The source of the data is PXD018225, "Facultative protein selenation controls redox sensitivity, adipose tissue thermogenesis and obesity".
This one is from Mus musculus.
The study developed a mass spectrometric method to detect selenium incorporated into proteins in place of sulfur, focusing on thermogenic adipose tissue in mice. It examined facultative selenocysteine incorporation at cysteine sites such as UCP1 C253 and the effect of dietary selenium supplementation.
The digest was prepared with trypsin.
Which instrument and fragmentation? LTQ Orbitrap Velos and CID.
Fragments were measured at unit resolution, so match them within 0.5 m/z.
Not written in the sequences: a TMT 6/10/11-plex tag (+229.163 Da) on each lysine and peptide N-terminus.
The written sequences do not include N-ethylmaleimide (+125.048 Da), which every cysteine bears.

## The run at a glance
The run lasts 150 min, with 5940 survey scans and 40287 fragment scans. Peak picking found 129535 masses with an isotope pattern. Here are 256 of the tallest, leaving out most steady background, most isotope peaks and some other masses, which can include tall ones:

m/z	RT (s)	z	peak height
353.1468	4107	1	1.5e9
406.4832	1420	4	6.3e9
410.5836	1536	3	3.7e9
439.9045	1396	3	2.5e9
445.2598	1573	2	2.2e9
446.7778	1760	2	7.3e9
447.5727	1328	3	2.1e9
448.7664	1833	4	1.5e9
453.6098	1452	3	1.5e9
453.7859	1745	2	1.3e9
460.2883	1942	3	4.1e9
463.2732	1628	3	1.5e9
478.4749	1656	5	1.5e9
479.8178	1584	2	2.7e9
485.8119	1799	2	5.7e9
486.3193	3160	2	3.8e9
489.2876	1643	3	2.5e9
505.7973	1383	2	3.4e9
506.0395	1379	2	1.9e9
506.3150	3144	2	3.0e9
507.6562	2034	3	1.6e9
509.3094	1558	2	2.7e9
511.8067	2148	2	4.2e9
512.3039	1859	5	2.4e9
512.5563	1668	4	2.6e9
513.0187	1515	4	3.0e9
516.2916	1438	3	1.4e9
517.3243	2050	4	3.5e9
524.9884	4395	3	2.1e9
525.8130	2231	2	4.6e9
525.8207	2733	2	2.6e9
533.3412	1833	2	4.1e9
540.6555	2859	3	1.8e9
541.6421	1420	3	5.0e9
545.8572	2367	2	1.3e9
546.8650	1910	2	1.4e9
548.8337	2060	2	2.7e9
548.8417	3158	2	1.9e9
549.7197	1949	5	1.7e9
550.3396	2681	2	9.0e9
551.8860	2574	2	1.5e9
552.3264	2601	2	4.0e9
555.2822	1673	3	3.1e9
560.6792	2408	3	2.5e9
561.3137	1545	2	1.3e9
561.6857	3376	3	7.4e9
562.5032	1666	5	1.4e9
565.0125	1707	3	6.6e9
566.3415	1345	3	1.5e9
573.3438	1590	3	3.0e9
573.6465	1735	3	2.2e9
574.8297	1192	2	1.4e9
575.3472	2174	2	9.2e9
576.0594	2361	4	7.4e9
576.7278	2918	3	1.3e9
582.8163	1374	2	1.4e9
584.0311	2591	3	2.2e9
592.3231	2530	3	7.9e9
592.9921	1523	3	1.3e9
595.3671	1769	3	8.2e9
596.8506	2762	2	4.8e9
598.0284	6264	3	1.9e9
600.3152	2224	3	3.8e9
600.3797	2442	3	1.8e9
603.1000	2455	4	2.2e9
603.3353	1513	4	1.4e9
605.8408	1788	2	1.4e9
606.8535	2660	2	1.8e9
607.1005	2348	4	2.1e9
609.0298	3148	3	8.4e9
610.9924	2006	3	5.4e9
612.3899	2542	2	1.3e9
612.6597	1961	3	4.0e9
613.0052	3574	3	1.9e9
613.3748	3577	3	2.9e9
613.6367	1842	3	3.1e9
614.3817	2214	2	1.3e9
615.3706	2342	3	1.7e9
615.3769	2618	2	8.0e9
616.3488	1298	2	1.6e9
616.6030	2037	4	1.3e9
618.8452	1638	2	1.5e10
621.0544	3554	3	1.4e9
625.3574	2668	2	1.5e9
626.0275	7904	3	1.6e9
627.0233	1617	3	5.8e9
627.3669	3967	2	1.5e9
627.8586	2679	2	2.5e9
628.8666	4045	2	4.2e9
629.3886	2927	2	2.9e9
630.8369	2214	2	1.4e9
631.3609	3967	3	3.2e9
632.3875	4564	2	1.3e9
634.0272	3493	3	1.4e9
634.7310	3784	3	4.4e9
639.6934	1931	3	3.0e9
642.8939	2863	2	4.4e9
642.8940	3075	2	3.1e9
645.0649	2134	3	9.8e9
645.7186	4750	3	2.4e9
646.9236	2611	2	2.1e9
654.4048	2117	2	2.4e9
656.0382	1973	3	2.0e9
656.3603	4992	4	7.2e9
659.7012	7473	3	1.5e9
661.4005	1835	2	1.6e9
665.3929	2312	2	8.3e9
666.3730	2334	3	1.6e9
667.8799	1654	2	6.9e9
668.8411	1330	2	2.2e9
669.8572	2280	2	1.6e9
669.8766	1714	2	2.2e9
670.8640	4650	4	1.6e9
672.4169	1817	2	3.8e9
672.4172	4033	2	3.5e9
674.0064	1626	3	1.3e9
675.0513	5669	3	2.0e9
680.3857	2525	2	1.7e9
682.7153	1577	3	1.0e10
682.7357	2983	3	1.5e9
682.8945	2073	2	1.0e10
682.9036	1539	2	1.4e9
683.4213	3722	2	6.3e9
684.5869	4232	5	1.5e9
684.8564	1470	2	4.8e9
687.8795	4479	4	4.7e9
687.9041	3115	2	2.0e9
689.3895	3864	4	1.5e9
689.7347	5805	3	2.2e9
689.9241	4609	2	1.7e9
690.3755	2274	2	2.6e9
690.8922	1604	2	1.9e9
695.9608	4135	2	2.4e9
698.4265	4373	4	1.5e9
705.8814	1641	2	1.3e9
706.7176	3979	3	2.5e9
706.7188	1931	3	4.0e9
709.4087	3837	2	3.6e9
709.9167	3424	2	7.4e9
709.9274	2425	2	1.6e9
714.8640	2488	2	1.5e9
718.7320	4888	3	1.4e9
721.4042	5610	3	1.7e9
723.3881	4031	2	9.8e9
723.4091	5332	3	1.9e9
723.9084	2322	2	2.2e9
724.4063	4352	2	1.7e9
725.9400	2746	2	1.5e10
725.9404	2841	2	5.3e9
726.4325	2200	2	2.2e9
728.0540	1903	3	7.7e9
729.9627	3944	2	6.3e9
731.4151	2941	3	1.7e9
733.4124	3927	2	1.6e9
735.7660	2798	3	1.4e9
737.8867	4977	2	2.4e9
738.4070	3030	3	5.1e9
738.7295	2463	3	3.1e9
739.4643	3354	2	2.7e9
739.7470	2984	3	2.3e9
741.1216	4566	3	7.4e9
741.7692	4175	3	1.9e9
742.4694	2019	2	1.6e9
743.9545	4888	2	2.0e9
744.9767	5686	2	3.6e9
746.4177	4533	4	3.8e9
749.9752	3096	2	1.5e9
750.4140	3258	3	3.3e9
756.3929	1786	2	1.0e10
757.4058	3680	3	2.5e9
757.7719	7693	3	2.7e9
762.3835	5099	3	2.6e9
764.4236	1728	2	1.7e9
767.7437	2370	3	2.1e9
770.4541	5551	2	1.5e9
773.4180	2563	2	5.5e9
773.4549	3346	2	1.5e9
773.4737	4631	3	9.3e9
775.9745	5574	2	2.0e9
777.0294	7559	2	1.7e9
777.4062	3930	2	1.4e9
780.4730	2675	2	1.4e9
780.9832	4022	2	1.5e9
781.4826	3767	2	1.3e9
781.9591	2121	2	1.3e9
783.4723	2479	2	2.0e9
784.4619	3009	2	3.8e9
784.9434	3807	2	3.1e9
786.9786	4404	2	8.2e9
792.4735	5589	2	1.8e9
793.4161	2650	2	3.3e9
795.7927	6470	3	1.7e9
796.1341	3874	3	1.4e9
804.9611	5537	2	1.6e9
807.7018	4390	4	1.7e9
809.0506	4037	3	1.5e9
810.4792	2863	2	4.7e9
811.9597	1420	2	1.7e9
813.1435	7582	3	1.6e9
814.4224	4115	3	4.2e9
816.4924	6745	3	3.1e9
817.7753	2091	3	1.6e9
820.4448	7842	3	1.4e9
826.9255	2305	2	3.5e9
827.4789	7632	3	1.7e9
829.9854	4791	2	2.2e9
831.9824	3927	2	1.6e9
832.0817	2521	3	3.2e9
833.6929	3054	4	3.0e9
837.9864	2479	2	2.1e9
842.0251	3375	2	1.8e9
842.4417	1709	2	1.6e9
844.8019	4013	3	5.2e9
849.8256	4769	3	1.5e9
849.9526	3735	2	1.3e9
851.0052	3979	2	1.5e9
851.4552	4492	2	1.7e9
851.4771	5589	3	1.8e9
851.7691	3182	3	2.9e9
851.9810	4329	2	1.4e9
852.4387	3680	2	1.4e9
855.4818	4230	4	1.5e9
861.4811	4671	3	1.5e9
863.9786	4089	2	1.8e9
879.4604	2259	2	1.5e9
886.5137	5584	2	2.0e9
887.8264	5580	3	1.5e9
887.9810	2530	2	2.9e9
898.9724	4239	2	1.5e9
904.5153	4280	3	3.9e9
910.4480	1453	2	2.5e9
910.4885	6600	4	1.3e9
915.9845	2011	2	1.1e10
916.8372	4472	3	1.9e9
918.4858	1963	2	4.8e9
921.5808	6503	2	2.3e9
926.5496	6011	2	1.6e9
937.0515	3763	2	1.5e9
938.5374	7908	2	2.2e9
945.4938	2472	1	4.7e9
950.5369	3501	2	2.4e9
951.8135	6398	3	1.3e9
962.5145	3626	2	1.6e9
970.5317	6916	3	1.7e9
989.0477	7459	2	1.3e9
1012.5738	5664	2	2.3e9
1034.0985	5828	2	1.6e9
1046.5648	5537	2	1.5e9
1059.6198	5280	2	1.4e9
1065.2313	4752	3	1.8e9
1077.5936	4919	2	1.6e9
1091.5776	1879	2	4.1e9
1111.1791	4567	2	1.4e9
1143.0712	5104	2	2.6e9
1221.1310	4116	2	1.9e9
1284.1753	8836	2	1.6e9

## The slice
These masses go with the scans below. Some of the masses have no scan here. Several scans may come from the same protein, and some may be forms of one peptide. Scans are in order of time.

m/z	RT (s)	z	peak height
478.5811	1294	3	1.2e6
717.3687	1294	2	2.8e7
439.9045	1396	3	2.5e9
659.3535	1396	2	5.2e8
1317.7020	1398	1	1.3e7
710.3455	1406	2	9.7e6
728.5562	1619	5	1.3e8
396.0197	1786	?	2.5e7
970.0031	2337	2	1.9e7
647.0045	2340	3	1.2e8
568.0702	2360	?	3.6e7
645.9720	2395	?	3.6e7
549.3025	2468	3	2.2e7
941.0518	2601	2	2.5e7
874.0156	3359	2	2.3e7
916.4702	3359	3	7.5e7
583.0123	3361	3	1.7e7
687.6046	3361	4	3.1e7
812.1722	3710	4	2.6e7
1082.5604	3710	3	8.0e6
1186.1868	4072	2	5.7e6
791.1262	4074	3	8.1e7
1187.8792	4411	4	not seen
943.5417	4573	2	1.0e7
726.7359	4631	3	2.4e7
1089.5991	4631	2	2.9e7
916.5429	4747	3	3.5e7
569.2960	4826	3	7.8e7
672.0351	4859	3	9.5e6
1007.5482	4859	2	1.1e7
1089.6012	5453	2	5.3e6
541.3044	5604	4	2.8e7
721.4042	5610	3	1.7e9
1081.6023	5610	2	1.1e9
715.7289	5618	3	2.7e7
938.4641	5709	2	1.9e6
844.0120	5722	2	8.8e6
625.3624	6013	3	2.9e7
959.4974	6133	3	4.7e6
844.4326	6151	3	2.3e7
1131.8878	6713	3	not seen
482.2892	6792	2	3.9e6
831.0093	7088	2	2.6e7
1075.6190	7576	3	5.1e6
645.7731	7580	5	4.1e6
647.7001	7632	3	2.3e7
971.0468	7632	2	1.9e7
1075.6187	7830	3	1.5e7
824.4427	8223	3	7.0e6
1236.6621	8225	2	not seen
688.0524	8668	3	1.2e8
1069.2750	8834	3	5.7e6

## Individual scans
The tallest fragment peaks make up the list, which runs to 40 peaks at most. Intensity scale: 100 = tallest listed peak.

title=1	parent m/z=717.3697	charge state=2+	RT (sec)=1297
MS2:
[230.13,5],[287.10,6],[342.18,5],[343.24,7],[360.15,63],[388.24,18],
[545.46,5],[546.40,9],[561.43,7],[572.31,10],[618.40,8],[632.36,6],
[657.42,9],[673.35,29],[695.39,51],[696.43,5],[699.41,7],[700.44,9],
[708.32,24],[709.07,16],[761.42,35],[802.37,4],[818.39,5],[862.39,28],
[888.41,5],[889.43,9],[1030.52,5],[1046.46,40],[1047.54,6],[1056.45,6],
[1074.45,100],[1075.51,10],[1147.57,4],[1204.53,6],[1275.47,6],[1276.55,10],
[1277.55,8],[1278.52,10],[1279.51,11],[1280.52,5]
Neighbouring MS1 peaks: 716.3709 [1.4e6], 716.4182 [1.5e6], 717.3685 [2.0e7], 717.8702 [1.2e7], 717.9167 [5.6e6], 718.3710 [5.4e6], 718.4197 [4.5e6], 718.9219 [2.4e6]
Peptide call: GTPFETPDQGR
ID confidence: 0.99
From: N(6)-L-threonylcarbamoyladenine synthase (Gm28778, A0A087WSK7)
Peaks accounted for:
572.31 → y5
673.35 → y6
802.37 → y7
1046.46 → y9
1147.57 → y10
287.10 → b1
388.24 → b2
632.36 → b4
761.42 → b5
862.39 → b6
1074.45 → b8
342.18 → y3-H2O
343.24 → y3-NH3
1056.45 → b8-H2O
360.15 → y3 or a2
708.32 → precursor-H2O^2
1047.54 → y9 iso1
1075.51 → b8 iso1

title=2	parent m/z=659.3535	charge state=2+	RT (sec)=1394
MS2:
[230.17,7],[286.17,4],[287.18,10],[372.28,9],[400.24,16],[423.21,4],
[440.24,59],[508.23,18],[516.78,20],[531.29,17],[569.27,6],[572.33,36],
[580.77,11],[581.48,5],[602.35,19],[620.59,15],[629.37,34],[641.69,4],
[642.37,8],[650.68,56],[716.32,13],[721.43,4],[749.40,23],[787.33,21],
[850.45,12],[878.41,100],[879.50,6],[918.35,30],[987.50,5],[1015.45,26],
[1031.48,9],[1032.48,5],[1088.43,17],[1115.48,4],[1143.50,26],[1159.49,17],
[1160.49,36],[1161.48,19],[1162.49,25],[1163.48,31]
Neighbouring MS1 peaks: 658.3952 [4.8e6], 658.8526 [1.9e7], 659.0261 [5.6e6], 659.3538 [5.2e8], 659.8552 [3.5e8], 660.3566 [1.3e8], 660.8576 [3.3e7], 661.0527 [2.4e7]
Peptide call: GLMAFEHQR
ID confidence: 0.99
From: Neutral alpha-glucosidase AB (Ganab, Q8BHN3)
Peaks accounted for:
440.24 → y3
569.27 → y4
716.32 → y5
787.33 → y6
918.35 → y7
1031.48 → y8
287.18 → b1
400.24 → b2
531.29 → b3
602.35 → b4
749.40 → b5
878.41 → b6
1015.45 → b7
508.23 → b7^2
1143.50 → b8
572.33 → b8^2
286.17 → y2-NH3
423.21 → y3-NH3
372.28 → a2
721.43 → a5
850.45 → a6
987.50 → a7
1115.48 → a8
650.68 → precursor-H2O^2
879.50 → b6 iso1
1032.48 → y8 iso1

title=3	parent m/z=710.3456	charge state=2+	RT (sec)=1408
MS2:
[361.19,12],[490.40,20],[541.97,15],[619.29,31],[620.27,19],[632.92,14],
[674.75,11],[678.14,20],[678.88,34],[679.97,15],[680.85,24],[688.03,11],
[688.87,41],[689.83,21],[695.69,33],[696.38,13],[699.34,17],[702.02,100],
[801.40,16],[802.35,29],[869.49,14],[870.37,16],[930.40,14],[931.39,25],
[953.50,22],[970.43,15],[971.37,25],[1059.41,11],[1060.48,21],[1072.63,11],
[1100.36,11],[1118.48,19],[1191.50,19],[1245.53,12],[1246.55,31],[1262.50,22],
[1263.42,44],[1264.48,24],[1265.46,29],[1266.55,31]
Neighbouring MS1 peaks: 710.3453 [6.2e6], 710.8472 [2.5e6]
Peptide call: MEESYTFQR
ID confidence: 0.99
From: Protein mono-ADP-ribosyltransferase PARP9 (Parp9, Q8CAS9)
Peaks accounted for:
801.40 → y6
930.40 → y7
1059.41 → y8
361.19 → b1
490.40 → b2
619.29 → b3
869.49 → b5
970.43 → b6
1245.53 → b8
696.38 → y5-H2O

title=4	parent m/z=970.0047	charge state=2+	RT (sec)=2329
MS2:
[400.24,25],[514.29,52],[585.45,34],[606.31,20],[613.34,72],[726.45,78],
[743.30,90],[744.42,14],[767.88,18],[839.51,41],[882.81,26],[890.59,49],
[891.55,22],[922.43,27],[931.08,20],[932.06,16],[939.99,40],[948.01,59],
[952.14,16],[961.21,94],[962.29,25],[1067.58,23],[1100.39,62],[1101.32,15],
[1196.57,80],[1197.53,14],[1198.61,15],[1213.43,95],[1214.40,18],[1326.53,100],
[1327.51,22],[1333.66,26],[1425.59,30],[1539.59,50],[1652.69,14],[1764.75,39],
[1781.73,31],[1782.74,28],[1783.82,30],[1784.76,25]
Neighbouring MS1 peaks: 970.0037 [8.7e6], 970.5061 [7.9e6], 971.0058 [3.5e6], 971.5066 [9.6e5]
Peptide call: GINVILCEHSNTER
ID confidence: 0.99
From: NIF3-like protein 1 (Nif3l1, Q9EQ80)
Peaks accounted for:
606.31 → y5
743.30 → y6
1100.39 → y8
1213.43 → y9
1326.53 → y10
1425.59 → y11
1539.59 → y12
1652.69 → y13
400.24 → b2
514.29 → b3
613.34 → b4
726.45 → b5
839.51 → b6
1067.58 → b7
1196.57 → b8
1333.66 → b9
767.88 → b11^2
1764.75 → b13
882.81 → b13^2
961.21 → precursor-H2O^2
744.42 → y6 iso1
1101.32 → y8 iso1
1197.53 → b8 iso1
1214.40 → y9 iso1
1327.51 → y10 iso1

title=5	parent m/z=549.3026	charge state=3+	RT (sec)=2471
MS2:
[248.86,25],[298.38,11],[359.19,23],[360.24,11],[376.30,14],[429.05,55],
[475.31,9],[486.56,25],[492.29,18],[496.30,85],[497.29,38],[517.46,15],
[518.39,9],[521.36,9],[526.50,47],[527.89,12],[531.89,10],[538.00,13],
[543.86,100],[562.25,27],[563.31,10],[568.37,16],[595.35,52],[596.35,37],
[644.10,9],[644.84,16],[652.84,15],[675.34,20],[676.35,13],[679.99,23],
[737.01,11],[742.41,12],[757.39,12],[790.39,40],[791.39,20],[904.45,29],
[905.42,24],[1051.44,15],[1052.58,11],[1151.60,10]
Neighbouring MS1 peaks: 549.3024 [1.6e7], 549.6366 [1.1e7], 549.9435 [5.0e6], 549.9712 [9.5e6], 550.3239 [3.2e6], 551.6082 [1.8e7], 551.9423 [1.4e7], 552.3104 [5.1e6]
Peptide call: TGSSIDNFVHALR
ID confidence: 0.99
From: ATP-binding cassette sub-family A member 9 (Abca9, Q8K449)
Peaks accounted for:
359.19 → y3
496.30 → y4
248.86 → y4^2
595.35 → y5
298.38 → y5^2
742.41 → y6
429.05 → y7^2
486.56 → y8^2
475.31 → b3
562.25 → b4
675.34 → b5
790.39 → b6
904.45 → b7
1051.44 → b8
526.50 → b8^2
679.99 → b11^2
517.46 → b8-H2O^2
497.29 → y4 iso1
563.31 → b4 iso1
791.39 → b6 iso1
1052.58 → b8 iso1

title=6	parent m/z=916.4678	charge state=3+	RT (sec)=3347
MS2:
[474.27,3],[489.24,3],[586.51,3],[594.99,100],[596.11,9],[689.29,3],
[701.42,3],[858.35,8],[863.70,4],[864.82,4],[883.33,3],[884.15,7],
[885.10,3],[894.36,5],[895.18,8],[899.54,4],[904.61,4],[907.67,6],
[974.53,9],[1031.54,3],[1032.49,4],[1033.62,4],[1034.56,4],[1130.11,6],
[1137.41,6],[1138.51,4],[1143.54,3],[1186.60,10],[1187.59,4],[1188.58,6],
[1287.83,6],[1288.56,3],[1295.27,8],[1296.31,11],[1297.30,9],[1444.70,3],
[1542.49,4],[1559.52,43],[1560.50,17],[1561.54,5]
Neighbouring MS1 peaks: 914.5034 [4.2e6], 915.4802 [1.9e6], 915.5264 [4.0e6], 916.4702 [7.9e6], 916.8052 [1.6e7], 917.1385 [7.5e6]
Peptide call: EDLNCQEEEDPMNKLK
ID confidence: 0.90
From: Eukaryotic translation initiation factor 3 subunit G (Eif3g, Q9Z1D1)
Peaks accounted for:
489.24 → y2
1188.58 → y6
594.99 → y6^2
1137.41 → y14^2
474.27 → b2
701.42 → b4
1559.52 → b10
894.36 → b12^2
1130.11 → b14^2
1542.49 → b10-NH3
1186.60 → b15^2 or b7
1560.50 → b10 iso1

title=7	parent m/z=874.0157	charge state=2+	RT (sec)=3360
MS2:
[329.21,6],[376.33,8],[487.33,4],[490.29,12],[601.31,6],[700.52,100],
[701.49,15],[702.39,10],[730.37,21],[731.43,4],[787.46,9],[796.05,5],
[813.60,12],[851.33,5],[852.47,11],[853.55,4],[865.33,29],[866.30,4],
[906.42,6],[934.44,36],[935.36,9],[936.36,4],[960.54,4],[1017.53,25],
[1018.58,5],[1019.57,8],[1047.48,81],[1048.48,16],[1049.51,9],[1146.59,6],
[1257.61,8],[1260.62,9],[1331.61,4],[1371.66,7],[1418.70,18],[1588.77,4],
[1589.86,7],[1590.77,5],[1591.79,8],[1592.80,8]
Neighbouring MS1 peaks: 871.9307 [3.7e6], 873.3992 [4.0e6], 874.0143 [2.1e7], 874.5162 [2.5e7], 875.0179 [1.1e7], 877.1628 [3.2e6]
Peptide call: VSANEGFIPINK
ID confidence: 0.99
From: Heparan-alpha-glucosaminide N-acetyltransferase (Hgsnat, Q3UDW8)
Peaks accounted for:
376.33 → y1
490.29 → y2
700.52 → y4
813.60 → y5
960.54 → y6
1017.53 → y7
1146.59 → y8
1260.62 → y9
1331.61 → y10
1418.70 → y11
329.21 → b1
487.33 → b3
601.31 → b4
730.37 → b5
787.46 → b6
934.44 → b7
1047.48 → b8
1257.61 → b10
1371.66 → b11
906.42 → a7
1019.57 → a8
701.49 → y4 iso1
731.43 → b5 iso1
935.36 → b7 iso1
1018.58 → y7 iso1
1048.48 → b8 iso1

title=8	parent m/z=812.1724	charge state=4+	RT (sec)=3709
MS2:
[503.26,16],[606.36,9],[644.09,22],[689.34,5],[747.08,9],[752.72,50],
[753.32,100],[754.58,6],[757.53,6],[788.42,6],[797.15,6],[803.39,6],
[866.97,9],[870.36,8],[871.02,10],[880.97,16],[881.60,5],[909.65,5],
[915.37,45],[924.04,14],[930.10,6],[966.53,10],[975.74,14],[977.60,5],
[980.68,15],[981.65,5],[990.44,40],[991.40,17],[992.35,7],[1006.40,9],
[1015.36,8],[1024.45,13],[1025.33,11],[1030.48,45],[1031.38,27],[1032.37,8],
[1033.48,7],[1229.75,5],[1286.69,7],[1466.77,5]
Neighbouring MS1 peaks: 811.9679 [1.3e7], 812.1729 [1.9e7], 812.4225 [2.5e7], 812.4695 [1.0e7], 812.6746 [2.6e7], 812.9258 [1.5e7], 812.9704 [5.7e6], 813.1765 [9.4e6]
Peptide call: SADWVSDWSSRPENIPPKEFHFR
ID confidence: 0.99
From: BCL2/adenovirus E1B 19 kDa protein-interacting protein 3-like (Bnip3l, Q9Z2F7)
Peaks accounted for:
606.36 → y4
1286.69 → y8
644.09 → y8^2
757.53 → y10^2
870.36 → y12^2
752.72 → y16^3
1229.75 → y18^2
503.26 → b3
689.34 → b4
788.42 → b5
990.44 → b7
866.97 → b13^2
924.04 → b14^2
980.68 → b15^2
880.97 → b19^3
930.10 → b20^3
975.74 → b21^3
991.40 → b7 iso1

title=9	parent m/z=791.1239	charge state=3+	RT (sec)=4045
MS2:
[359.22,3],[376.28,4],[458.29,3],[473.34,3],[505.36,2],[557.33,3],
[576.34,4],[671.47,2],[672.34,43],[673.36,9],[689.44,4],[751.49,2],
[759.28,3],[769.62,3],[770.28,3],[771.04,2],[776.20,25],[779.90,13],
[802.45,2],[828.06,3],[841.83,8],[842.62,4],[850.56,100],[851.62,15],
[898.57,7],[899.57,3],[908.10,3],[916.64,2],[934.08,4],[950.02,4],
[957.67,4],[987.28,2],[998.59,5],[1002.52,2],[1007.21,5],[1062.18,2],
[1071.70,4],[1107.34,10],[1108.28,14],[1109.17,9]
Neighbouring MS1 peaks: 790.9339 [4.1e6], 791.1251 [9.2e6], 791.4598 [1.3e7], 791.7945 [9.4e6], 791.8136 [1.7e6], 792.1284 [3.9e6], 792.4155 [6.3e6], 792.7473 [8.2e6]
Peptide call: EVVDPTKCNLLAEK
ID confidence: 0.99
From: Alpha-2-HS-glycoprotein (AHSG, P12763, Bos taurus), a common contaminant
Peaks accounted for:
376.28 → y1
505.36 → y2
576.34 → y3
689.44 → y4
802.45 → y5
916.64 → y6
850.56 → y10^2
908.10 → y11^2
957.67 → y12^2
1007.21 → y13^2
458.29 → b2
557.33 → b3
672.34 → b4
934.08 → b12^2
671.47 → y4-H2O
673.36 → b4 iso1

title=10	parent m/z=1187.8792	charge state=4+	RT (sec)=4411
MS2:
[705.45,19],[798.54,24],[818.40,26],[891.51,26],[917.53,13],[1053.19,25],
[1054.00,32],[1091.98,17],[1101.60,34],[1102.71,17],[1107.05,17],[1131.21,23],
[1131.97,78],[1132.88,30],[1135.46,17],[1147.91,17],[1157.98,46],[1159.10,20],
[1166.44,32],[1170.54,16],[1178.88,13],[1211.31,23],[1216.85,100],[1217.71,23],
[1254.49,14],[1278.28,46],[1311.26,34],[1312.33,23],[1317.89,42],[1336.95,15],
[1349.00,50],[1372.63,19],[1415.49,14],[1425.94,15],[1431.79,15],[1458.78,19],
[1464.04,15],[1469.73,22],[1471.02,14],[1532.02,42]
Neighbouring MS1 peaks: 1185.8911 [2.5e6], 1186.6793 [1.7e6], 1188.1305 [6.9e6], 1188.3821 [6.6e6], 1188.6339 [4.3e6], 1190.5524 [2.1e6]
Peptide call: IINLDNESQTTSSSNNEKPEQEKEEDIAVLAEEK
ID confidence: 0.99
From: WD repeat-containing protein 48 (Wdr48, Q8BH57)
Peaks accounted for:
705.45 → y4
818.40 → y5
917.53 → y6
1101.60 → y8
1216.85 → y9
1336.95 → y17^2
1317.89 → y29^3
1469.73 → y33^3
798.54 → b5
1135.46 → b24^3
1254.49 → b27^3
1278.28 → b28^3
1311.26 → b29^3
1349.00 → b30^3
1372.63 → b31^3
1415.49 → b32^3
1102.71 → y8 iso1

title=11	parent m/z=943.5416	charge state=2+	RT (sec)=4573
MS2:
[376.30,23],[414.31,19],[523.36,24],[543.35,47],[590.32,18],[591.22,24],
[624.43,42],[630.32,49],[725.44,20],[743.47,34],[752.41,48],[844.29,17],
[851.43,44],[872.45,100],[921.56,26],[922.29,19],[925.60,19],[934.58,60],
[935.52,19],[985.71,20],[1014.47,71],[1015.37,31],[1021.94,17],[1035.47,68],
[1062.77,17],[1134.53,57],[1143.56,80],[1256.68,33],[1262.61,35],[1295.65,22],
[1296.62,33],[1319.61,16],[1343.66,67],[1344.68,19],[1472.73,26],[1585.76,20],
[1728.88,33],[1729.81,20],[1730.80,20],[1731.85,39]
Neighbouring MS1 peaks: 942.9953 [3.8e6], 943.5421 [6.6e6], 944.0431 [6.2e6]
Peptide call: ALESIEYVQTFK
ID confidence: 0.99
From: Serine/threonine-protein phosphatase 4 regulatory subunit 3B (Ppp4r3b, Q922R5)
Peaks accounted for:
376.30 → y1
523.36 → y2
624.43 → y3
752.41 → y4
851.43 → y5
1014.47 → y6
1143.56 → y7
1256.68 → y8
1343.66 → y9
1472.73 → y10
1585.76 → y11
414.31 → b2
543.35 → b3
630.32 → b4
743.47 → b5
872.45 → b6
1035.47 → b7
1134.53 → b8
1262.61 → b9
725.44 → b5-H2O
934.58 → precursor-H2O^2
1015.37 → y6 iso1
1344.68 → y9 iso1

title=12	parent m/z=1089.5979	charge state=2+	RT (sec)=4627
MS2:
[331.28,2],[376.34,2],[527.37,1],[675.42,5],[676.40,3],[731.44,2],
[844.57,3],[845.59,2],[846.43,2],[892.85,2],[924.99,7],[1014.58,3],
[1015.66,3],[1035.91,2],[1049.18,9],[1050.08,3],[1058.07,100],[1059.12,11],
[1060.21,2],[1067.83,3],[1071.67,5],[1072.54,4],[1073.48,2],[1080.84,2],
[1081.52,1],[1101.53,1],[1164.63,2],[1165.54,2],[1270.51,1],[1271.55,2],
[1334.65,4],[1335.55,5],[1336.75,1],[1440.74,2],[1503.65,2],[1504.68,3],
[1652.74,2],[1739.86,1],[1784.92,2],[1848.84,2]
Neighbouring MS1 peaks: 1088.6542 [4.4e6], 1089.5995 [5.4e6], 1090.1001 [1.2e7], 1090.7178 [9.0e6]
Peptide call: TPVGFIGLGNM(ox)GNPMAK
ID confidence: 0.99
From: 3-hydroxyisobutyrate dehydrogenase, mitochondrial (Hibadh, Q99L13)
Peaks accounted for:
376.34 → y1
675.42 → y4
1164.63 → y9
1334.65 → y11
924.99 → y16^2
331.28 → b1
527.37 → b3
731.44 → b5
844.57 → b6
1014.58 → b8
1071.67 → b9
1784.92 → b16-H2O
1080.84 → precursor-H2O^2
1072.54 → b9 iso1

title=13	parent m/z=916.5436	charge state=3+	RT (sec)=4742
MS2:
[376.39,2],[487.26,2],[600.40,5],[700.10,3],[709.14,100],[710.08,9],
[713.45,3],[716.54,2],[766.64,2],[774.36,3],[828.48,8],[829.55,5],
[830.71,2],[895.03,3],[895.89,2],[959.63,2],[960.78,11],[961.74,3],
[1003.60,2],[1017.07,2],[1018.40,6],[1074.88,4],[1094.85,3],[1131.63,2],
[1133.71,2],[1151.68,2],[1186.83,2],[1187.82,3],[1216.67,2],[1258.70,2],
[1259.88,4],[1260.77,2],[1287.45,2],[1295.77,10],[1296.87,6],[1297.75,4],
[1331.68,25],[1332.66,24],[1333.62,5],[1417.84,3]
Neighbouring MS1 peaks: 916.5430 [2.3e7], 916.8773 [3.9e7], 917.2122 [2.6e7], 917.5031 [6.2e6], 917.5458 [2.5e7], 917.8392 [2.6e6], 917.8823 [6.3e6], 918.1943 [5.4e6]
Peptide call: GSLLIDSSTIDPSVSKELAK
ID confidence: 0.99
From: 3-hydroxyisobutyrate dehydrogenase, mitochondrial (Hibadh, Q99L13)
Peaks accounted for:
1133.71 → y6
709.14 → y9^2
766.64 → y10^2
960.78 → y14^2
1018.40 → y15^2
1074.88 → y16^2
1187.82 → y18^2
487.26 → b3
600.40 → b4
713.45 → b5
828.48 → b6
1216.67 → b10
1331.68 → b11
1094.85 → b17^2
1186.83 → b19^2
829.55 → b6 iso1
1332.66 → b11 iso1

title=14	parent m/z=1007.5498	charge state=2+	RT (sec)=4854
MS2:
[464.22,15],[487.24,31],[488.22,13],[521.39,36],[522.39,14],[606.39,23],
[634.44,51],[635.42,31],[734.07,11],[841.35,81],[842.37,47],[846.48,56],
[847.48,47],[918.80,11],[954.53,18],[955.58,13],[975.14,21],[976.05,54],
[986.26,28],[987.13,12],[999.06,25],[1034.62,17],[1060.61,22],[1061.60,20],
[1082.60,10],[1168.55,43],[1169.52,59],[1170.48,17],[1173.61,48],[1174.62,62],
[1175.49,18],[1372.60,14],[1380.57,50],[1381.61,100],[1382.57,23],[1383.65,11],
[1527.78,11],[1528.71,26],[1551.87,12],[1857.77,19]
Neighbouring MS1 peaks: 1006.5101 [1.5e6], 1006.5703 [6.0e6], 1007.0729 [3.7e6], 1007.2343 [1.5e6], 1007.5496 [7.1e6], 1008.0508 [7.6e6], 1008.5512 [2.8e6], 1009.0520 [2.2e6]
Peptide call: FSGLPDTLLPQEPSQR
ID confidence: 0.90
From: Adipolin (C1qtnf12, Q8R2Z0)
Peaks accounted for:
487.24 → y4
841.35 → y7
954.53 → y8
1168.55 → y10
1380.57 → y12
464.22 → b2
521.39 → b3
634.44 → b4
846.48 → b6
1060.61 → b8
1173.61 → b9
1527.78 → b12
606.39 → a4
488.22 → y4 iso1
522.39 → b3 iso1
842.37 → y7 iso1
955.58 → y8 iso1

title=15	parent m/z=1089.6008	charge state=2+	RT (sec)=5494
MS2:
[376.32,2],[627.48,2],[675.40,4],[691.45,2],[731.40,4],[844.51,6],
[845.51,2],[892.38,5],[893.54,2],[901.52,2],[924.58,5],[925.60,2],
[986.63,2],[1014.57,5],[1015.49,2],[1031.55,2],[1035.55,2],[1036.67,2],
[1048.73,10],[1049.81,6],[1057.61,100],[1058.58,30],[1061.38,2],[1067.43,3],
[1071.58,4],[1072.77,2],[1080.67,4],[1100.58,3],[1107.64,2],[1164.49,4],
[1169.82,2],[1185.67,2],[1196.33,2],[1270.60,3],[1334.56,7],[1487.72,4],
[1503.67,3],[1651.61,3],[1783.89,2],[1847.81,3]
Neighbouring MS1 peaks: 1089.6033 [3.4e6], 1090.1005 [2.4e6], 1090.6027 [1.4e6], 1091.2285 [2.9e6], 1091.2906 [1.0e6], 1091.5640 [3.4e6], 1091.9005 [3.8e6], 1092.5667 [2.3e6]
The same precursor as scan 12, but 14 min later. A modification may sit on another residue here, which would move the fragments between the two sites. Shared peaks include scan 12's b5, b6, b8, b9, y9, y11 and y16^2.
Peptide call: TPVGFIGLGNMGNPM(ox)AK
ID confidence: 0.55
Also possible: TPVGFIGLGNM(ox)GNPMAK, probability 0.45
From: 3-hydroxyisobutyrate dehydrogenase, mitochondrial (Hibadh, Q99L13)
Fragments explained for the leading candidate:
691.45 → y4
1164.49 → y9
1334.56 → y11
1847.81 → y16
924.58 → y16^2
731.40 → b5
844.51 → b6
901.52 → b7
1014.57 → b8
1071.58 → b9
1185.67 → b10
1487.72 → b13
1080.67 → precursor-H2O^2
845.51 → b6 iso1
1015.49 → b8 iso1
1072.77 → b9 iso1

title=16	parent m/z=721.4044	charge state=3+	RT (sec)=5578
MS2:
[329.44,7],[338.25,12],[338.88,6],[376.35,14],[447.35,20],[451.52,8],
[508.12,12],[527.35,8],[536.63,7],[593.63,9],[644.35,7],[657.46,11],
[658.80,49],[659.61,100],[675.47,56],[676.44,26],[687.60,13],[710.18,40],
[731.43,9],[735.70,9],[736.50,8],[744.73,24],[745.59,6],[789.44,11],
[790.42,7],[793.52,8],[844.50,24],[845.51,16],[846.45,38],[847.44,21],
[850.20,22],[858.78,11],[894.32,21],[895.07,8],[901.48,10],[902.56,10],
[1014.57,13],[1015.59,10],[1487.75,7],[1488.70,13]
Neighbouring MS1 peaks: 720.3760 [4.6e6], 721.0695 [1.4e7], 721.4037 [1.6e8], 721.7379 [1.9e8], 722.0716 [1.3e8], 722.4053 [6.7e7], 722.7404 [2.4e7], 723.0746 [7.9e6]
Compared with scan 12, the neutral mass is about 15.99 Da lighter. The peaks in common include that scan's b3, b5, b6, b8, y1 and y4.
Peptide call: TPVGFIGLGNMGNPMAK
ID confidence: 0.99
From: 3-hydroxyisobutyrate dehydrogenase, mitochondrial (Hibadh, Q99L13)
Peaks accounted for:
376.35 → y1
447.35 → y2
675.47 → y4
338.25 → y4^2
789.44 → y5
846.45 → y6
659.61 → y11^2
527.35 → b3
731.43 → b5
844.50 → b6
901.48 → b7
451.52 → b7^2
1014.57 → b8
508.12 → b8^2
536.63 → b9^2
593.63 → b10^2
658.80 → b11^2
687.60 → b12^2
1487.75 → b13
744.73 → b13^2
858.78 → b15^2
894.32 → b16^2
657.46 → y4-H2O
676.44 → y4 iso1
845.51 → b6 iso1
847.44 → y6 iso1

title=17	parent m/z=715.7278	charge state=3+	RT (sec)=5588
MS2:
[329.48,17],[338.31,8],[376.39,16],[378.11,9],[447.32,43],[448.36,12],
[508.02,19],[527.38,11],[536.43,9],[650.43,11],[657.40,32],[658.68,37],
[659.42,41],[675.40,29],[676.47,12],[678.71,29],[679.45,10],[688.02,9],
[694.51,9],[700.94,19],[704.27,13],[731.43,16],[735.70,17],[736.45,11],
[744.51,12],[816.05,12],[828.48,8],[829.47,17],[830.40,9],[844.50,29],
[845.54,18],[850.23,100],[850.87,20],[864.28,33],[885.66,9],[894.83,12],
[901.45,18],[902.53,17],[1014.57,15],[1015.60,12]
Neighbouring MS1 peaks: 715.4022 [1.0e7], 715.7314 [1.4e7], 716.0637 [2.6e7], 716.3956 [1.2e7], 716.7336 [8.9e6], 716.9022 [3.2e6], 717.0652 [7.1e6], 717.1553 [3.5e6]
Peptide call: TPVGFIGLGN(-nh3)MGNPMAK
ID confidence: 0.45
Also possible: TPVGFIGLGNMGN(-nh3)PMAK, probability 0.25
From: 3-hydroxyisobutyrate dehydrogenase, mitochondrial (Hibadh, Q99L13), if the peptide is right
Fragments explained for the leading candidate:
376.39 → y1
447.32 → y2
675.40 → y4
338.31 → y4^2
731.43 → b5
844.50 → b6
901.45 → b7
1014.57 → b8
508.02 → b8^2
536.43 → b9^2
650.43 → b11^2
850.23 → b15^2
885.66 → b16^2
657.40 → y4-H2O
828.48 → y6-H2O
829.47 → y6-NH3
527.38 → b3 or b9-H2O^2
448.36 → y2 iso1
676.47 → y4 iso1
830.40 → y6-NH3 iso1
845.54 → b6 iso1
1015.60 → b8 iso1

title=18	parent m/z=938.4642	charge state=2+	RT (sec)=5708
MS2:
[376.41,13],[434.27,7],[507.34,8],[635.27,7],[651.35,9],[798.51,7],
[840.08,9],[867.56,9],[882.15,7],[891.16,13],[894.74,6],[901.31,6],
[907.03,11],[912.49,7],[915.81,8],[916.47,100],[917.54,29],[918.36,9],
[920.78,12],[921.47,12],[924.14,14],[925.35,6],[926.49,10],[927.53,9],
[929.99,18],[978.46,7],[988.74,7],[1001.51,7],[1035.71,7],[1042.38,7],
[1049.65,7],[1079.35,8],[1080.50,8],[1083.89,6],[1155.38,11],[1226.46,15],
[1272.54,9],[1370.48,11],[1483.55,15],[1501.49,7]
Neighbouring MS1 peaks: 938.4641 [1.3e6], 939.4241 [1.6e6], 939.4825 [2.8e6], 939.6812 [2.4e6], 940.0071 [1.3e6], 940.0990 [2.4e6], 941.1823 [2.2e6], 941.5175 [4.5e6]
Peptide call: none found

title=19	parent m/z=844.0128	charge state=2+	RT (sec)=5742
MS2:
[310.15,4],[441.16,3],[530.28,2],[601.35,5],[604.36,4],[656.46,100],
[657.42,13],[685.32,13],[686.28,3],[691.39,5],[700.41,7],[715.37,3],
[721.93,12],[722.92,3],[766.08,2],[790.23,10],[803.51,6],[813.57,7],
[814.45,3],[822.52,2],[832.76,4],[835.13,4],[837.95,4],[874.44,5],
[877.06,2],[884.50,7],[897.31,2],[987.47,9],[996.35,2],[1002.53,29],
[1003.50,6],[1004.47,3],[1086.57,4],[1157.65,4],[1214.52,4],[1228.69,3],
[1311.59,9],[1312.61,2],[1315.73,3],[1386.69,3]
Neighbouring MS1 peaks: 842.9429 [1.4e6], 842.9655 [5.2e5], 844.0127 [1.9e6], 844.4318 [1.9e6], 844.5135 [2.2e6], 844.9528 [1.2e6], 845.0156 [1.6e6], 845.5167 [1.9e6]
Peptide call: AASAAVLAPLGFTLR
ID confidence: 0.99
From: Dehydrodolichyl diphosphate synthase complex subunit Nus1 (Nus1, Q99LJ8)
Peaks accounted for:
803.51 → y7
874.44 → y8
987.47 → y9
1086.57 → y10
1157.65 → y11
1228.69 → y12
1315.73 → y13
1386.69 → y14
530.28 → b4
601.35 → b5
700.41 → b6
813.57 → b7
884.50 → b8
441.16 → b3-H2O
685.32 → y14-H2O^2 or y14-NH3^2
835.13 → precursor-H2O^2
814.45 → b7 iso1

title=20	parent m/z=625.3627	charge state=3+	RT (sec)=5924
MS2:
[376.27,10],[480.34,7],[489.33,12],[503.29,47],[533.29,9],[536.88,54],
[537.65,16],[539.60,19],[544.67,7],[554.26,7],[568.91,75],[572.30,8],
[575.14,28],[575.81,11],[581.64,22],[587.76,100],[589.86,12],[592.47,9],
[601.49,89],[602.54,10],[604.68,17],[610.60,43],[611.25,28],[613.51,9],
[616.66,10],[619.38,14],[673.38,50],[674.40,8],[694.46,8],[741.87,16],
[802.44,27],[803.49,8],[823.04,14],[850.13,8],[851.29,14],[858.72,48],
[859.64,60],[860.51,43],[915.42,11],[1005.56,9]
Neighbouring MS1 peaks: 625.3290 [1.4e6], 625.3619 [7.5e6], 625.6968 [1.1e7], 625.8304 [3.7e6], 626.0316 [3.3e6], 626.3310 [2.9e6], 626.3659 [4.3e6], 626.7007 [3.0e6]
Peptide call: SQIEDLNENLLK
ID confidence: 0.85
From: Centrosomal protein of 290 kDa (Cep290, Q6A078)
Peaks accounted for:
376.27 → y1
489.33 → y2
480.34 → y6^2
536.88 → y7^2
802.44 → b5
915.42 → b6
619.38 → precursor-H2O^3
803.49 → b5 iso1

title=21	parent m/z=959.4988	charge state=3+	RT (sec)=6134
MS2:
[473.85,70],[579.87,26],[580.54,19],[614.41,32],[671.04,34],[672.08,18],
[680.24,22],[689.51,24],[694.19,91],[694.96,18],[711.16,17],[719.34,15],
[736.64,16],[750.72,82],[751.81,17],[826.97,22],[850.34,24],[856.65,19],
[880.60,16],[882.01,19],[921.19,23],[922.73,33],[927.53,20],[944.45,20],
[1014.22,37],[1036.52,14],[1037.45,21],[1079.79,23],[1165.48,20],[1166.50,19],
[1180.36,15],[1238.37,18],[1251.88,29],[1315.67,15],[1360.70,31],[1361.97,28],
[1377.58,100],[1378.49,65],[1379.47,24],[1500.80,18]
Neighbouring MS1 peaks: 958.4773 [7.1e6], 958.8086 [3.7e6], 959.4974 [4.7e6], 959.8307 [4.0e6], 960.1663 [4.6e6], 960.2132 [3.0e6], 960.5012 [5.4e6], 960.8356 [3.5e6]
Peptide call: MKLDIVCIPDEADMGTADSLR
ID confidence: 0.90
From: Translation initiation factor eIF2B subunit gamma (Eif2b3, B1AUN2)
Peaks accounted for:
719.34 → y7
850.34 → y8
1036.52 → y10
1165.48 → y11
1377.58 → y13
689.51 → y13^2
473.85 → b4^2
579.87 → b6^2
694.19 → b7^2
750.72 → b8^2
856.65 → b10^2
921.19 → b11^2
1014.22 → b13^2
1251.88 → b18^2
680.24 → y13-H2O^2
1079.79 → b14^2 or y19^2
1378.49 → y13 iso1

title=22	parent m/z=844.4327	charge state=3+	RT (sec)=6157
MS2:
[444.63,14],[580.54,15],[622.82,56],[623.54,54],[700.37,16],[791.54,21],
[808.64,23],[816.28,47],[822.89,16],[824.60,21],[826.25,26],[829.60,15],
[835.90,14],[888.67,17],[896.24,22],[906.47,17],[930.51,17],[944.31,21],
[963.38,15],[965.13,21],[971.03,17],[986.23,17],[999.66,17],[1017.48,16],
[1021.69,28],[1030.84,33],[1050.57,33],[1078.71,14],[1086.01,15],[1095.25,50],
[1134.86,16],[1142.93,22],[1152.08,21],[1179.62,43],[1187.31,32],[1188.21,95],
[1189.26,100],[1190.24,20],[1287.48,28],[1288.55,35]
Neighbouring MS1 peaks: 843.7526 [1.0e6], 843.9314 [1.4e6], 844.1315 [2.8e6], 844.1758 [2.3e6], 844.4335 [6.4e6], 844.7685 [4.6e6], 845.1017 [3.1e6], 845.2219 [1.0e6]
Peptide call: IECMLCDVQEEVAGKR
ID confidence: 0.90
From: Protein mono-ADP-ribosyltransferase PARP9 (Parp9, Q8CAS9)
Peaks accounted for:
888.67 → y6
1017.48 → y7
622.82 → y9^2
1030.84 → y14^2
1095.25 → y15^2
700.37 → b3
944.31 → b5
1287.48 → b7
999.66 → y7-H2O
1021.69 → y14-H2O^2
1086.01 → y15-H2O^2

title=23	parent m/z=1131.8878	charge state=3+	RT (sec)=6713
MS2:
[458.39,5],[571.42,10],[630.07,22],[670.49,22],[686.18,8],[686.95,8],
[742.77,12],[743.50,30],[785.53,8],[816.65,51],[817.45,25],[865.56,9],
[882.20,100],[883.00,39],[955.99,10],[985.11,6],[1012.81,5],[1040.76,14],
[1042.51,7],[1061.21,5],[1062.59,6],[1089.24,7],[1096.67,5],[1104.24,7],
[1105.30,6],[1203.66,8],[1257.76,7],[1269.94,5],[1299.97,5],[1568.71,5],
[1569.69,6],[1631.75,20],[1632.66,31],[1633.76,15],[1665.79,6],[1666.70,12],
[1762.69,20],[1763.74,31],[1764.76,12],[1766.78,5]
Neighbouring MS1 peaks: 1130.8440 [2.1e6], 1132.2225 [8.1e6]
Peptide call: RTPADDEEDILFPPPTLTDEDFSPFGSR
ID confidence: 0.90
From: WASH complex subunit 2 (Washc2, Q6PGL7)
Peaks accounted for:
1257.76 → y11
1568.71 → y14
1665.79 → y15
1762.69 → y16
882.20 → y16^2
630.07 → b9^2
742.77 → b11^2
1631.75 → b12
816.65 → b12^2
1012.81 → b16^2
686.18 → y12^2 or b10^2
1569.69 → y14 iso1

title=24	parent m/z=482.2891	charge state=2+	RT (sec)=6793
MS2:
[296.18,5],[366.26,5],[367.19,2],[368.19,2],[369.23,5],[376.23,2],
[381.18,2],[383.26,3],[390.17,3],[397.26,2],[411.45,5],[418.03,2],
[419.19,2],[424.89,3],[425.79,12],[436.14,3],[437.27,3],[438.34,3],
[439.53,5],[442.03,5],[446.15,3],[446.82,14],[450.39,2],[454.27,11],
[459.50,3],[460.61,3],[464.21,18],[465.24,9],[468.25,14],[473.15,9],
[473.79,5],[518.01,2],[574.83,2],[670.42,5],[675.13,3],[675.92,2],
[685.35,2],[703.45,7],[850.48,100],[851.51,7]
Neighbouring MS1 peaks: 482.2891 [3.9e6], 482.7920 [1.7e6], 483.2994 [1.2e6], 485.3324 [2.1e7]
Peptide call: not identified

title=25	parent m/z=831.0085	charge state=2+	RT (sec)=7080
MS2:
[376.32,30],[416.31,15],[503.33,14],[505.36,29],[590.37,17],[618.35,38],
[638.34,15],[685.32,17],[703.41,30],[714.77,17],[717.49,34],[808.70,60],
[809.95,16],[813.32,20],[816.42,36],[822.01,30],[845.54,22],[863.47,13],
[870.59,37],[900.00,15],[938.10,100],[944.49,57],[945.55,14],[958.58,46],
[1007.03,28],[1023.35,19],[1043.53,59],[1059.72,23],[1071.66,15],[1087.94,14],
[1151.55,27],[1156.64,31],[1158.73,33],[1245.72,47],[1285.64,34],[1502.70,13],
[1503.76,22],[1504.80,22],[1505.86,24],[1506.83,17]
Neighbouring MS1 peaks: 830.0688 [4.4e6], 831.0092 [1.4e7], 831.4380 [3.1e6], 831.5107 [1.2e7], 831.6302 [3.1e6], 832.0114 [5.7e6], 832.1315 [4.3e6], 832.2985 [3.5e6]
Peptide call: WSSLLQVIEK
ID confidence: 0.99
From: E3 ubiquitin-protein ligase listerin (Ltn1, Q6A009)
Peaks accounted for:
376.32 → y1
505.36 → y2
618.35 → y3
717.49 → y4
845.54 → y5
958.58 → y6
1071.66 → y7
1158.73 → y8
1245.72 → y9
416.31 → b1
503.33 → b2
590.37 → b3
703.41 → b4
816.42 → b5
944.49 → b6
1043.53 → b7
1156.64 → b8
1285.64 → b9
685.32 → b4-H2O
822.01 → precursor-H2O^2
945.55 → b6 iso1

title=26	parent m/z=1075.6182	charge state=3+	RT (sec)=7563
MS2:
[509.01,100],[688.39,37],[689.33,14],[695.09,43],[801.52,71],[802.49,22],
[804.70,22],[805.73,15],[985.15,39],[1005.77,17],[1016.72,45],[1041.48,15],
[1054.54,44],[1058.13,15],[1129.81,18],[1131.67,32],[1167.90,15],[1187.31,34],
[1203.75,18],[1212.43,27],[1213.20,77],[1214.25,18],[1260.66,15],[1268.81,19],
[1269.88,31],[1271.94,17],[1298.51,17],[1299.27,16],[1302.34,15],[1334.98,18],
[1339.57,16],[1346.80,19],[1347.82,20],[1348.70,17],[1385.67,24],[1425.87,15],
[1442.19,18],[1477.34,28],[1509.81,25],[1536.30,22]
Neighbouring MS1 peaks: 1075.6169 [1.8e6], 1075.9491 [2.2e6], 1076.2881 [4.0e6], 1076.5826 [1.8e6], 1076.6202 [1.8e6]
Peptide call: IITMLPSSMNAVEVYSGAN(deam)GILKK
ID confidence: 0.98
From: 3-hydroxyisobutyrate dehydrogenase, mitochondrial (Hibadh, Q99L13)
Peaks accounted for:
1016.72 → y5
509.01 → y5^2
1131.67 → y6
1346.80 → y9
1509.81 → y10
1212.43 → y19^2
1334.98 → y21^2
1385.67 → y22^2
1442.19 → y23^2
688.39 → b4
801.52 → b5
695.09 → b11^2
1054.54 → b8-H2O
1203.75 → b9 or y19-H2O^2
1260.66 → y20-NH3^2 or y20-H2O^2
689.33 → b4 iso1
802.49 → b5 iso1
1347.82 → y9 iso1

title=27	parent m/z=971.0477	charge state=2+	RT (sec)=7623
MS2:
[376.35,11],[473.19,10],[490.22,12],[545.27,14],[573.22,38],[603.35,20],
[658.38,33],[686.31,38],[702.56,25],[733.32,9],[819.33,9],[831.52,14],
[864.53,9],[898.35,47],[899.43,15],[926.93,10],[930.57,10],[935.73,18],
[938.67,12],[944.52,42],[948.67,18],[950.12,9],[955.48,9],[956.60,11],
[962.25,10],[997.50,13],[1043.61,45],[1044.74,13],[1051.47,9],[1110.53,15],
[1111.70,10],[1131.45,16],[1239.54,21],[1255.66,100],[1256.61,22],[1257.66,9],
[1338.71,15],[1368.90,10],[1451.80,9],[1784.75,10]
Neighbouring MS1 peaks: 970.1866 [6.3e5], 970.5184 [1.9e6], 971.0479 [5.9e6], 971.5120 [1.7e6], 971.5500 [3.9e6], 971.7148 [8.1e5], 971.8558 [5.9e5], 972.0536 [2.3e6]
Peptide call: DCIPDVLEVINK
ID confidence: 0.99
From: Oncostatin-M-specific receptor subunit beta (Osmr, O70458)
Peaks accounted for:
376.35 → y1
490.22 → y2
603.35 → y3
702.56 → y4
831.52 → y5
944.52 → y6
1043.61 → y7
1255.66 → y9
1368.90 → y10
573.22 → b2
686.31 → b3
898.35 → b5
997.50 → b6
1110.53 → b7
1239.54 → b8
1338.71 → b9
1451.80 → b10
545.27 → a2
658.38 → a3
473.19 → y2-NH3 or y6^2
962.25 → precursor-H2O^2
899.43 → b5 iso1
1044.74 → y7 iso1
1111.70 → b7 iso1
1256.61 → y9 iso1

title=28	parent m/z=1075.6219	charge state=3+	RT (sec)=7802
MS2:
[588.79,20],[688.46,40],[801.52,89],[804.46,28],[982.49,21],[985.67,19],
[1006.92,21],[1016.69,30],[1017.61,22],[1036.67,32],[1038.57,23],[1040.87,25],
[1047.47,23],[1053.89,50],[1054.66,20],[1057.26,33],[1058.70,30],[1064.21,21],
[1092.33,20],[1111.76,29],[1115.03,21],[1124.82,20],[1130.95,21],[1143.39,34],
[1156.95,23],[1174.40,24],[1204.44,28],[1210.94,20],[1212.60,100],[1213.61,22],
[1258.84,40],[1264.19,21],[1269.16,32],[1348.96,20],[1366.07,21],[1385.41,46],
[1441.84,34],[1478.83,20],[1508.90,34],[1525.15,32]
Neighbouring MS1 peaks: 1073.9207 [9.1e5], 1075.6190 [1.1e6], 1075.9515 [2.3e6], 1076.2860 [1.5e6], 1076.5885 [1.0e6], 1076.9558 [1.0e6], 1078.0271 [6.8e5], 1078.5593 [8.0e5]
Peptide call: IITMLPSSMN(deam)AVEVYSGANGILKK
ID confidence: 0.40
Also possible: IITMLPSSMNAVEVYSGANGILKK with an M+1 precursor, probability 0.30; IITMLPSSMNAVEVYSGAN(deam)GILKK, probability 0.10
From: 3-hydroxyisobutyrate dehydrogenase, mitochondrial (Hibadh, Q99L13), if the peptide is right
Fragments explained for the leading candidate:
1016.69 → y5
1130.95 → y6
1258.84 → y8
1508.90 → y10
804.46 → y11^2
1212.60 → y19^2
1269.16 → y20^2
1385.41 → y22^2
1441.84 → y23^2
688.46 → b4
801.52 → b5
985.67 → b7
1111.76 → y17-H2O^2
1124.82 → b20-H2O^2
1017.61 → y5 iso1

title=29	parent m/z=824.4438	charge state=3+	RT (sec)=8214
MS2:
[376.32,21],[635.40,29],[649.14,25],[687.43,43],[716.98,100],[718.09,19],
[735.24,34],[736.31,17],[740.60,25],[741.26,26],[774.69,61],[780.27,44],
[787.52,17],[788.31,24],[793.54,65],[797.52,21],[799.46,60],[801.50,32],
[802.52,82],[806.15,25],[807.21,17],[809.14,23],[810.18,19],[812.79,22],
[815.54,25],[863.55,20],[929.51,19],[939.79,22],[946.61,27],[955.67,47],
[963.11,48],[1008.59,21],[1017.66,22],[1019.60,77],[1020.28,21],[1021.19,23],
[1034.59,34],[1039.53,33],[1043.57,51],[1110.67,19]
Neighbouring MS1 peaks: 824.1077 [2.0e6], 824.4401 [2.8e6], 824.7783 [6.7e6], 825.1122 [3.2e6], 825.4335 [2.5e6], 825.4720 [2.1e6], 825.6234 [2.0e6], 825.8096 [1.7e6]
Peptide call: FGPGVIENPEYPNPALLSLTGG
ID confidence: 0.60
From: Ribitol 5-phosphate transferase FKRP (Fkrp, Q8CG64), if the peptide is right
Peaks accounted for:
1039.53 → y11
687.43 → b5
929.51 → b7
1043.57 → b8
716.98 → b11^2
963.11 → b16^2
1019.60 → b17^2
1110.67 → b19-H2O^2

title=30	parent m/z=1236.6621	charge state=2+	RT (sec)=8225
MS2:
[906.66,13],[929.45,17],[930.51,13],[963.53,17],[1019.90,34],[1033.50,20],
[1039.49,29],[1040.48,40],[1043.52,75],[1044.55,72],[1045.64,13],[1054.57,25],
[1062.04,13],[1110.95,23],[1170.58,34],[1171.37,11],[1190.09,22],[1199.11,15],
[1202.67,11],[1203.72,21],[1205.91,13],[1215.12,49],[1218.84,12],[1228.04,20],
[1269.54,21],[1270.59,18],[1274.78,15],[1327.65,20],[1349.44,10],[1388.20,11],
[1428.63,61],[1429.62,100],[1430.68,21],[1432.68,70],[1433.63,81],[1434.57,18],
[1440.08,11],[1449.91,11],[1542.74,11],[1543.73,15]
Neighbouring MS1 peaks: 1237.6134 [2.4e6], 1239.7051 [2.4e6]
Peptide call: FGPGVIENPEYPNPALLSLTGG with an M+1 precursor
ID confidence: 0.45
Also possible: FGPGVIEN(deam)PEYPNPALLSLTGG, probability 0.10
From: Ribitol 5-phosphate transferase FKRP (Fkrp, Q8CG64), if the peptide is right
Fragments explained for the leading candidate:
1039.49 → y11
1202.67 → y12
1428.63 → y14
1542.74 → y15
929.45 → b7
1043.52 → b8
1269.54 → b10
1432.68 → b11
1270.59 → b10 iso1

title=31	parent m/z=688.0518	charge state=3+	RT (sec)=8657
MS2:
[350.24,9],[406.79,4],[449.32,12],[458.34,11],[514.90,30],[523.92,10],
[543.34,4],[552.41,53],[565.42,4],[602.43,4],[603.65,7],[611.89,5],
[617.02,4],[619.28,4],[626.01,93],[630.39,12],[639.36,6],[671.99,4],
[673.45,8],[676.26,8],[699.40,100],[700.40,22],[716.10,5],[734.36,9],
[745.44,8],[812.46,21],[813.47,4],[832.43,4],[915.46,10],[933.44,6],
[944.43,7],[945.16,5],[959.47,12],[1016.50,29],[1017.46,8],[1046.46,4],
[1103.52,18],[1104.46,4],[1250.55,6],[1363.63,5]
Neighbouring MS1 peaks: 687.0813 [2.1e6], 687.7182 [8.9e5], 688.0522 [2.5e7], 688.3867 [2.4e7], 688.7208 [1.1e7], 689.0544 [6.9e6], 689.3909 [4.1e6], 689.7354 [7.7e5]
Peptide call: FGPVDSTLGFLPWQIR
ID confidence: 0.99
From: Dehydrodolichyl diphosphate synthase complex subunit Nus1 (Nus1, Q99LJ8)
Peaks accounted for:
699.40 → y5
350.24 → y5^2
812.46 → y6
406.79 → y6^2
959.47 → y7
1016.50 → y8
565.42 → y9^2
630.39 → b4
745.44 → b5
832.43 → b6
933.44 → b7
1046.46 → b8
523.92 → b8^2
1103.52 → b9
552.41 → b9^2
1250.55 → b10
626.01 → b10^2
1363.63 → b11
944.43 → b15^2
915.46 → b7-H2O
514.90 → b8-H2O^2
543.34 → b9-H2O^2
617.02 → b10-H2O^2
673.45 → b11-H2O^2
700.40 → y5 iso1
813.47 → y6 iso1
1017.46 → y8 iso1
1104.46 → b9 iso1

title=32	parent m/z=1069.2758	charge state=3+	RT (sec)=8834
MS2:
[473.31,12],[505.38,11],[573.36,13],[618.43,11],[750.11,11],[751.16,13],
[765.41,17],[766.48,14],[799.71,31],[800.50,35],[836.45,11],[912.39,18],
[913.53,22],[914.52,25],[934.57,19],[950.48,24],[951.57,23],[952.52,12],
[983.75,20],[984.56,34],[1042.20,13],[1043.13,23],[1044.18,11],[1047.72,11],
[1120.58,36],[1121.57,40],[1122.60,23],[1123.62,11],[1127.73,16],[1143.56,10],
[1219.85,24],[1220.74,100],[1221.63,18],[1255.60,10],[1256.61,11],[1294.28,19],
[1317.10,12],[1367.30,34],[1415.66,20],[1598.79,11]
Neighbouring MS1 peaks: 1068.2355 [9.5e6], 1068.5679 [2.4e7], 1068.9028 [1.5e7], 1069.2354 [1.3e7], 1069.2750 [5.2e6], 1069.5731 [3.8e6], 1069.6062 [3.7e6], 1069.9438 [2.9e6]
Peptide call: TLEPNLFDDNIDIFADLTVKPK
ID confidence: 0.60
From: WASH complex subunit 2 (Washc2, Q6PGL7), if the peptide is right
Peaks accounted for:
473.31 → y2
1143.56 → y6
1317.10 → y19^2
573.36 → b3
1367.30 → b20^2
1415.66 → b21^2
1256.61 → b9-H2O
1598.79 → b12-H2O
799.71 → b12-H2O^2

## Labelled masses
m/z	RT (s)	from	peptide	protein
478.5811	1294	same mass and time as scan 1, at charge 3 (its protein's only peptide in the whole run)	GTPFETPDQGR	N(6)-L-threonylcarbamoyladenine synthase (A0A087WSK7) (rests on one peptide)
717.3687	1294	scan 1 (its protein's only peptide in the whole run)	GTPFETPDQGR	N(6)-L-threonylcarbamoyladenine synthase (A0A087WSK7) (rests on one peptide)
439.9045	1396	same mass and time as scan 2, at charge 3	GLMAFEHQR	Ganab
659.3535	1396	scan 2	GLMAFEHQR	Ganab
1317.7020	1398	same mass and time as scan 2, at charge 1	GLMAFEHQR	Ganab
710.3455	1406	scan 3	MEESYTFQR	Parp9
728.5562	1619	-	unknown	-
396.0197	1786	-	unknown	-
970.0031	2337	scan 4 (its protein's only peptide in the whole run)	GINVILCEHSNTER	Nif3l1 (rests on one peptide)
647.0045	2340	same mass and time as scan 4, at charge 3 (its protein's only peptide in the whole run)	GINVILCEHSNTER	Nif3l1 (rests on one peptide)
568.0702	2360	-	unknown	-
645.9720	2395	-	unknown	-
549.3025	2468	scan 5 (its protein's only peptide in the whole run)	TGSSIDNFVHALR	Abca9 (rests on one peptide)
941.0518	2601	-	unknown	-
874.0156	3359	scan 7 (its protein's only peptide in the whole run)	VSANEGFIPINK	Hgsnat (rests on one peptide)
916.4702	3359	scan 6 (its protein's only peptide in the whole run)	EDLNCQEEEDPMNKLK	Eif3g (rests on one peptide)
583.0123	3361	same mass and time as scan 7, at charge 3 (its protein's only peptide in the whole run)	VSANEGFIPINK	Hgsnat (rests on one peptide)
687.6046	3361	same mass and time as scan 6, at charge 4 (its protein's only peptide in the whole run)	EDLNCQEEEDPMNKLK	Eif3g (rests on one peptide)
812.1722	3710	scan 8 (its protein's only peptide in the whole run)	SADWVSDWSSRPENIPPKEFHFR	Bnip3l (rests on one peptide)
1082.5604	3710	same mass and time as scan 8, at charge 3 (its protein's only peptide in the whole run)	SADWVSDWSSRPENIPPKEFHFR	Bnip3l (rests on one peptide)
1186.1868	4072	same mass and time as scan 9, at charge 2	EVVDPTKCNLLAEK	AHSG of Bos taurus, a contaminant
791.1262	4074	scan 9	EVVDPTKCNLLAEK	AHSG of Bos taurus, a contaminant
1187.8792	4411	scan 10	IINLDNESQTTSSSNNEKPEQEKEEDIAVLAEEK	Wdr48
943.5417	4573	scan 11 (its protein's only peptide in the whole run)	ALESIEYVQTFK	Ppp4r3b (rests on one peptide)
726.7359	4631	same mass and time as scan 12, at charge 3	TPVGFIGLGNM(ox)GNPMAK	Hibadh
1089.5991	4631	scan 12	TPVGFIGLGNM(ox)GNPMAK	Hibadh
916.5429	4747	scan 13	GSLLIDSSTIDPSVSKELAK	Hibadh
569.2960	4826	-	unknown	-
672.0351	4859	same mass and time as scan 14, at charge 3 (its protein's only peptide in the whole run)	FSGLPDTLLPQEPSQR	C1qtnf12 (rests on one peptide)
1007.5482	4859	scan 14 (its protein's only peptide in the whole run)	FSGLPDTLLPQEPSQR	C1qtnf12 (rests on one peptide)
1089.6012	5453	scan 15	TPVGFIGLGNMGNPM(ox)AK (site uncertain)	Hibadh
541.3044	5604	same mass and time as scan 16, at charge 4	TPVGFIGLGNMGNPMAK	Hibadh
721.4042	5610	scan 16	TPVGFIGLGNMGNPMAK	Hibadh
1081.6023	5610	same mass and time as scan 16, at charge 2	TPVGFIGLGNMGNPMAK	Hibadh
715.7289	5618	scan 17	TPVGFIGLGN(-nh3)MGNPMAK (only a guess)	Hibadh, if the peptide is right
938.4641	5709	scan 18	unknown	-
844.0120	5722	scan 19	AASAAVLAPLGFTLR	Nus1
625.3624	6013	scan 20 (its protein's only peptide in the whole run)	SQIEDLNENLLK	Cep290 (rests on one peptide)
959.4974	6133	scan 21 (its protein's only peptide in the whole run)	MKLDIVCIPDEADMGTADSLR	Eif2b3 (rests on one peptide)
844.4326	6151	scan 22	IECMLCDVQEEVAGKR	Parp9
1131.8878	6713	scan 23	RTPADDEEDILFPPPTLTDEDFSPFGSR	Washc2
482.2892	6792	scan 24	unknown	-
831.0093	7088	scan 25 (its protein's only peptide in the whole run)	WSSLLQVIEK	Ltn1 (rests on one peptide)
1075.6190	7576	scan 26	IITMLPSSMNAVEVYSGAN(deam)GILKK	Hibadh
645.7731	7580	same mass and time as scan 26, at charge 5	IITMLPSSMNAVEVYSGAN(deam)GILKK	Hibadh
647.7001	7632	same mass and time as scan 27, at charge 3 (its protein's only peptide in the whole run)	DCIPDVLEVINK	Osmr (rests on one peptide)
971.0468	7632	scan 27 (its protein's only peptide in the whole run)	DCIPDVLEVINK	Osmr (rests on one peptide)
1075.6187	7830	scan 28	IITMLPSSMN(deam)AVEVYSGANGILKK (only a guess)	Hibadh, if the peptide is right
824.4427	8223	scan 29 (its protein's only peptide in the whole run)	FGPGVIENPEYPNPALLSLTGG (uncertain)	Fkrp, if the peptide is right (rests on one peptide)
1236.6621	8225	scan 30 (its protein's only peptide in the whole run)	FGPGVIENPEYPNPALLSLTGG with an M+1 precursor (only a guess)	Fkrp, if the peptide is right (rests on one peptide)
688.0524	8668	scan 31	FGPVDSTLGFLPWQIR	Nus1
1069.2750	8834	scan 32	TLEPNLFDDNIDIFADLTVKPK (uncertain)	Washc2, if the peptide is right

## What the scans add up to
- Scans 3 and 22: 2 peptides of Protein mono-ADP-ribosyltransferase PARP9 (Parp9, Q8CAS9). These scans cover residues 608-623 and 644-652 of its 866 residues.
- Scans 12, 13, 15, 16 and 26: 3 peptides of 3-hydroxyisobutyrate dehydrogenase, mitochondrial (Hibadh, Q99L13). These scans cover residues 39-55, 98-121 and 125-144 of its 335 residues. Scans 17 and 28 may belong here too.
- Scans 19 and 31: 2 peptides of Dehydrodolichyl diphosphate synthase complex subunit Nus1 (Nus1, Q99LJ8). These scans cover residues 43-57 and 248-263 of its 297 residues.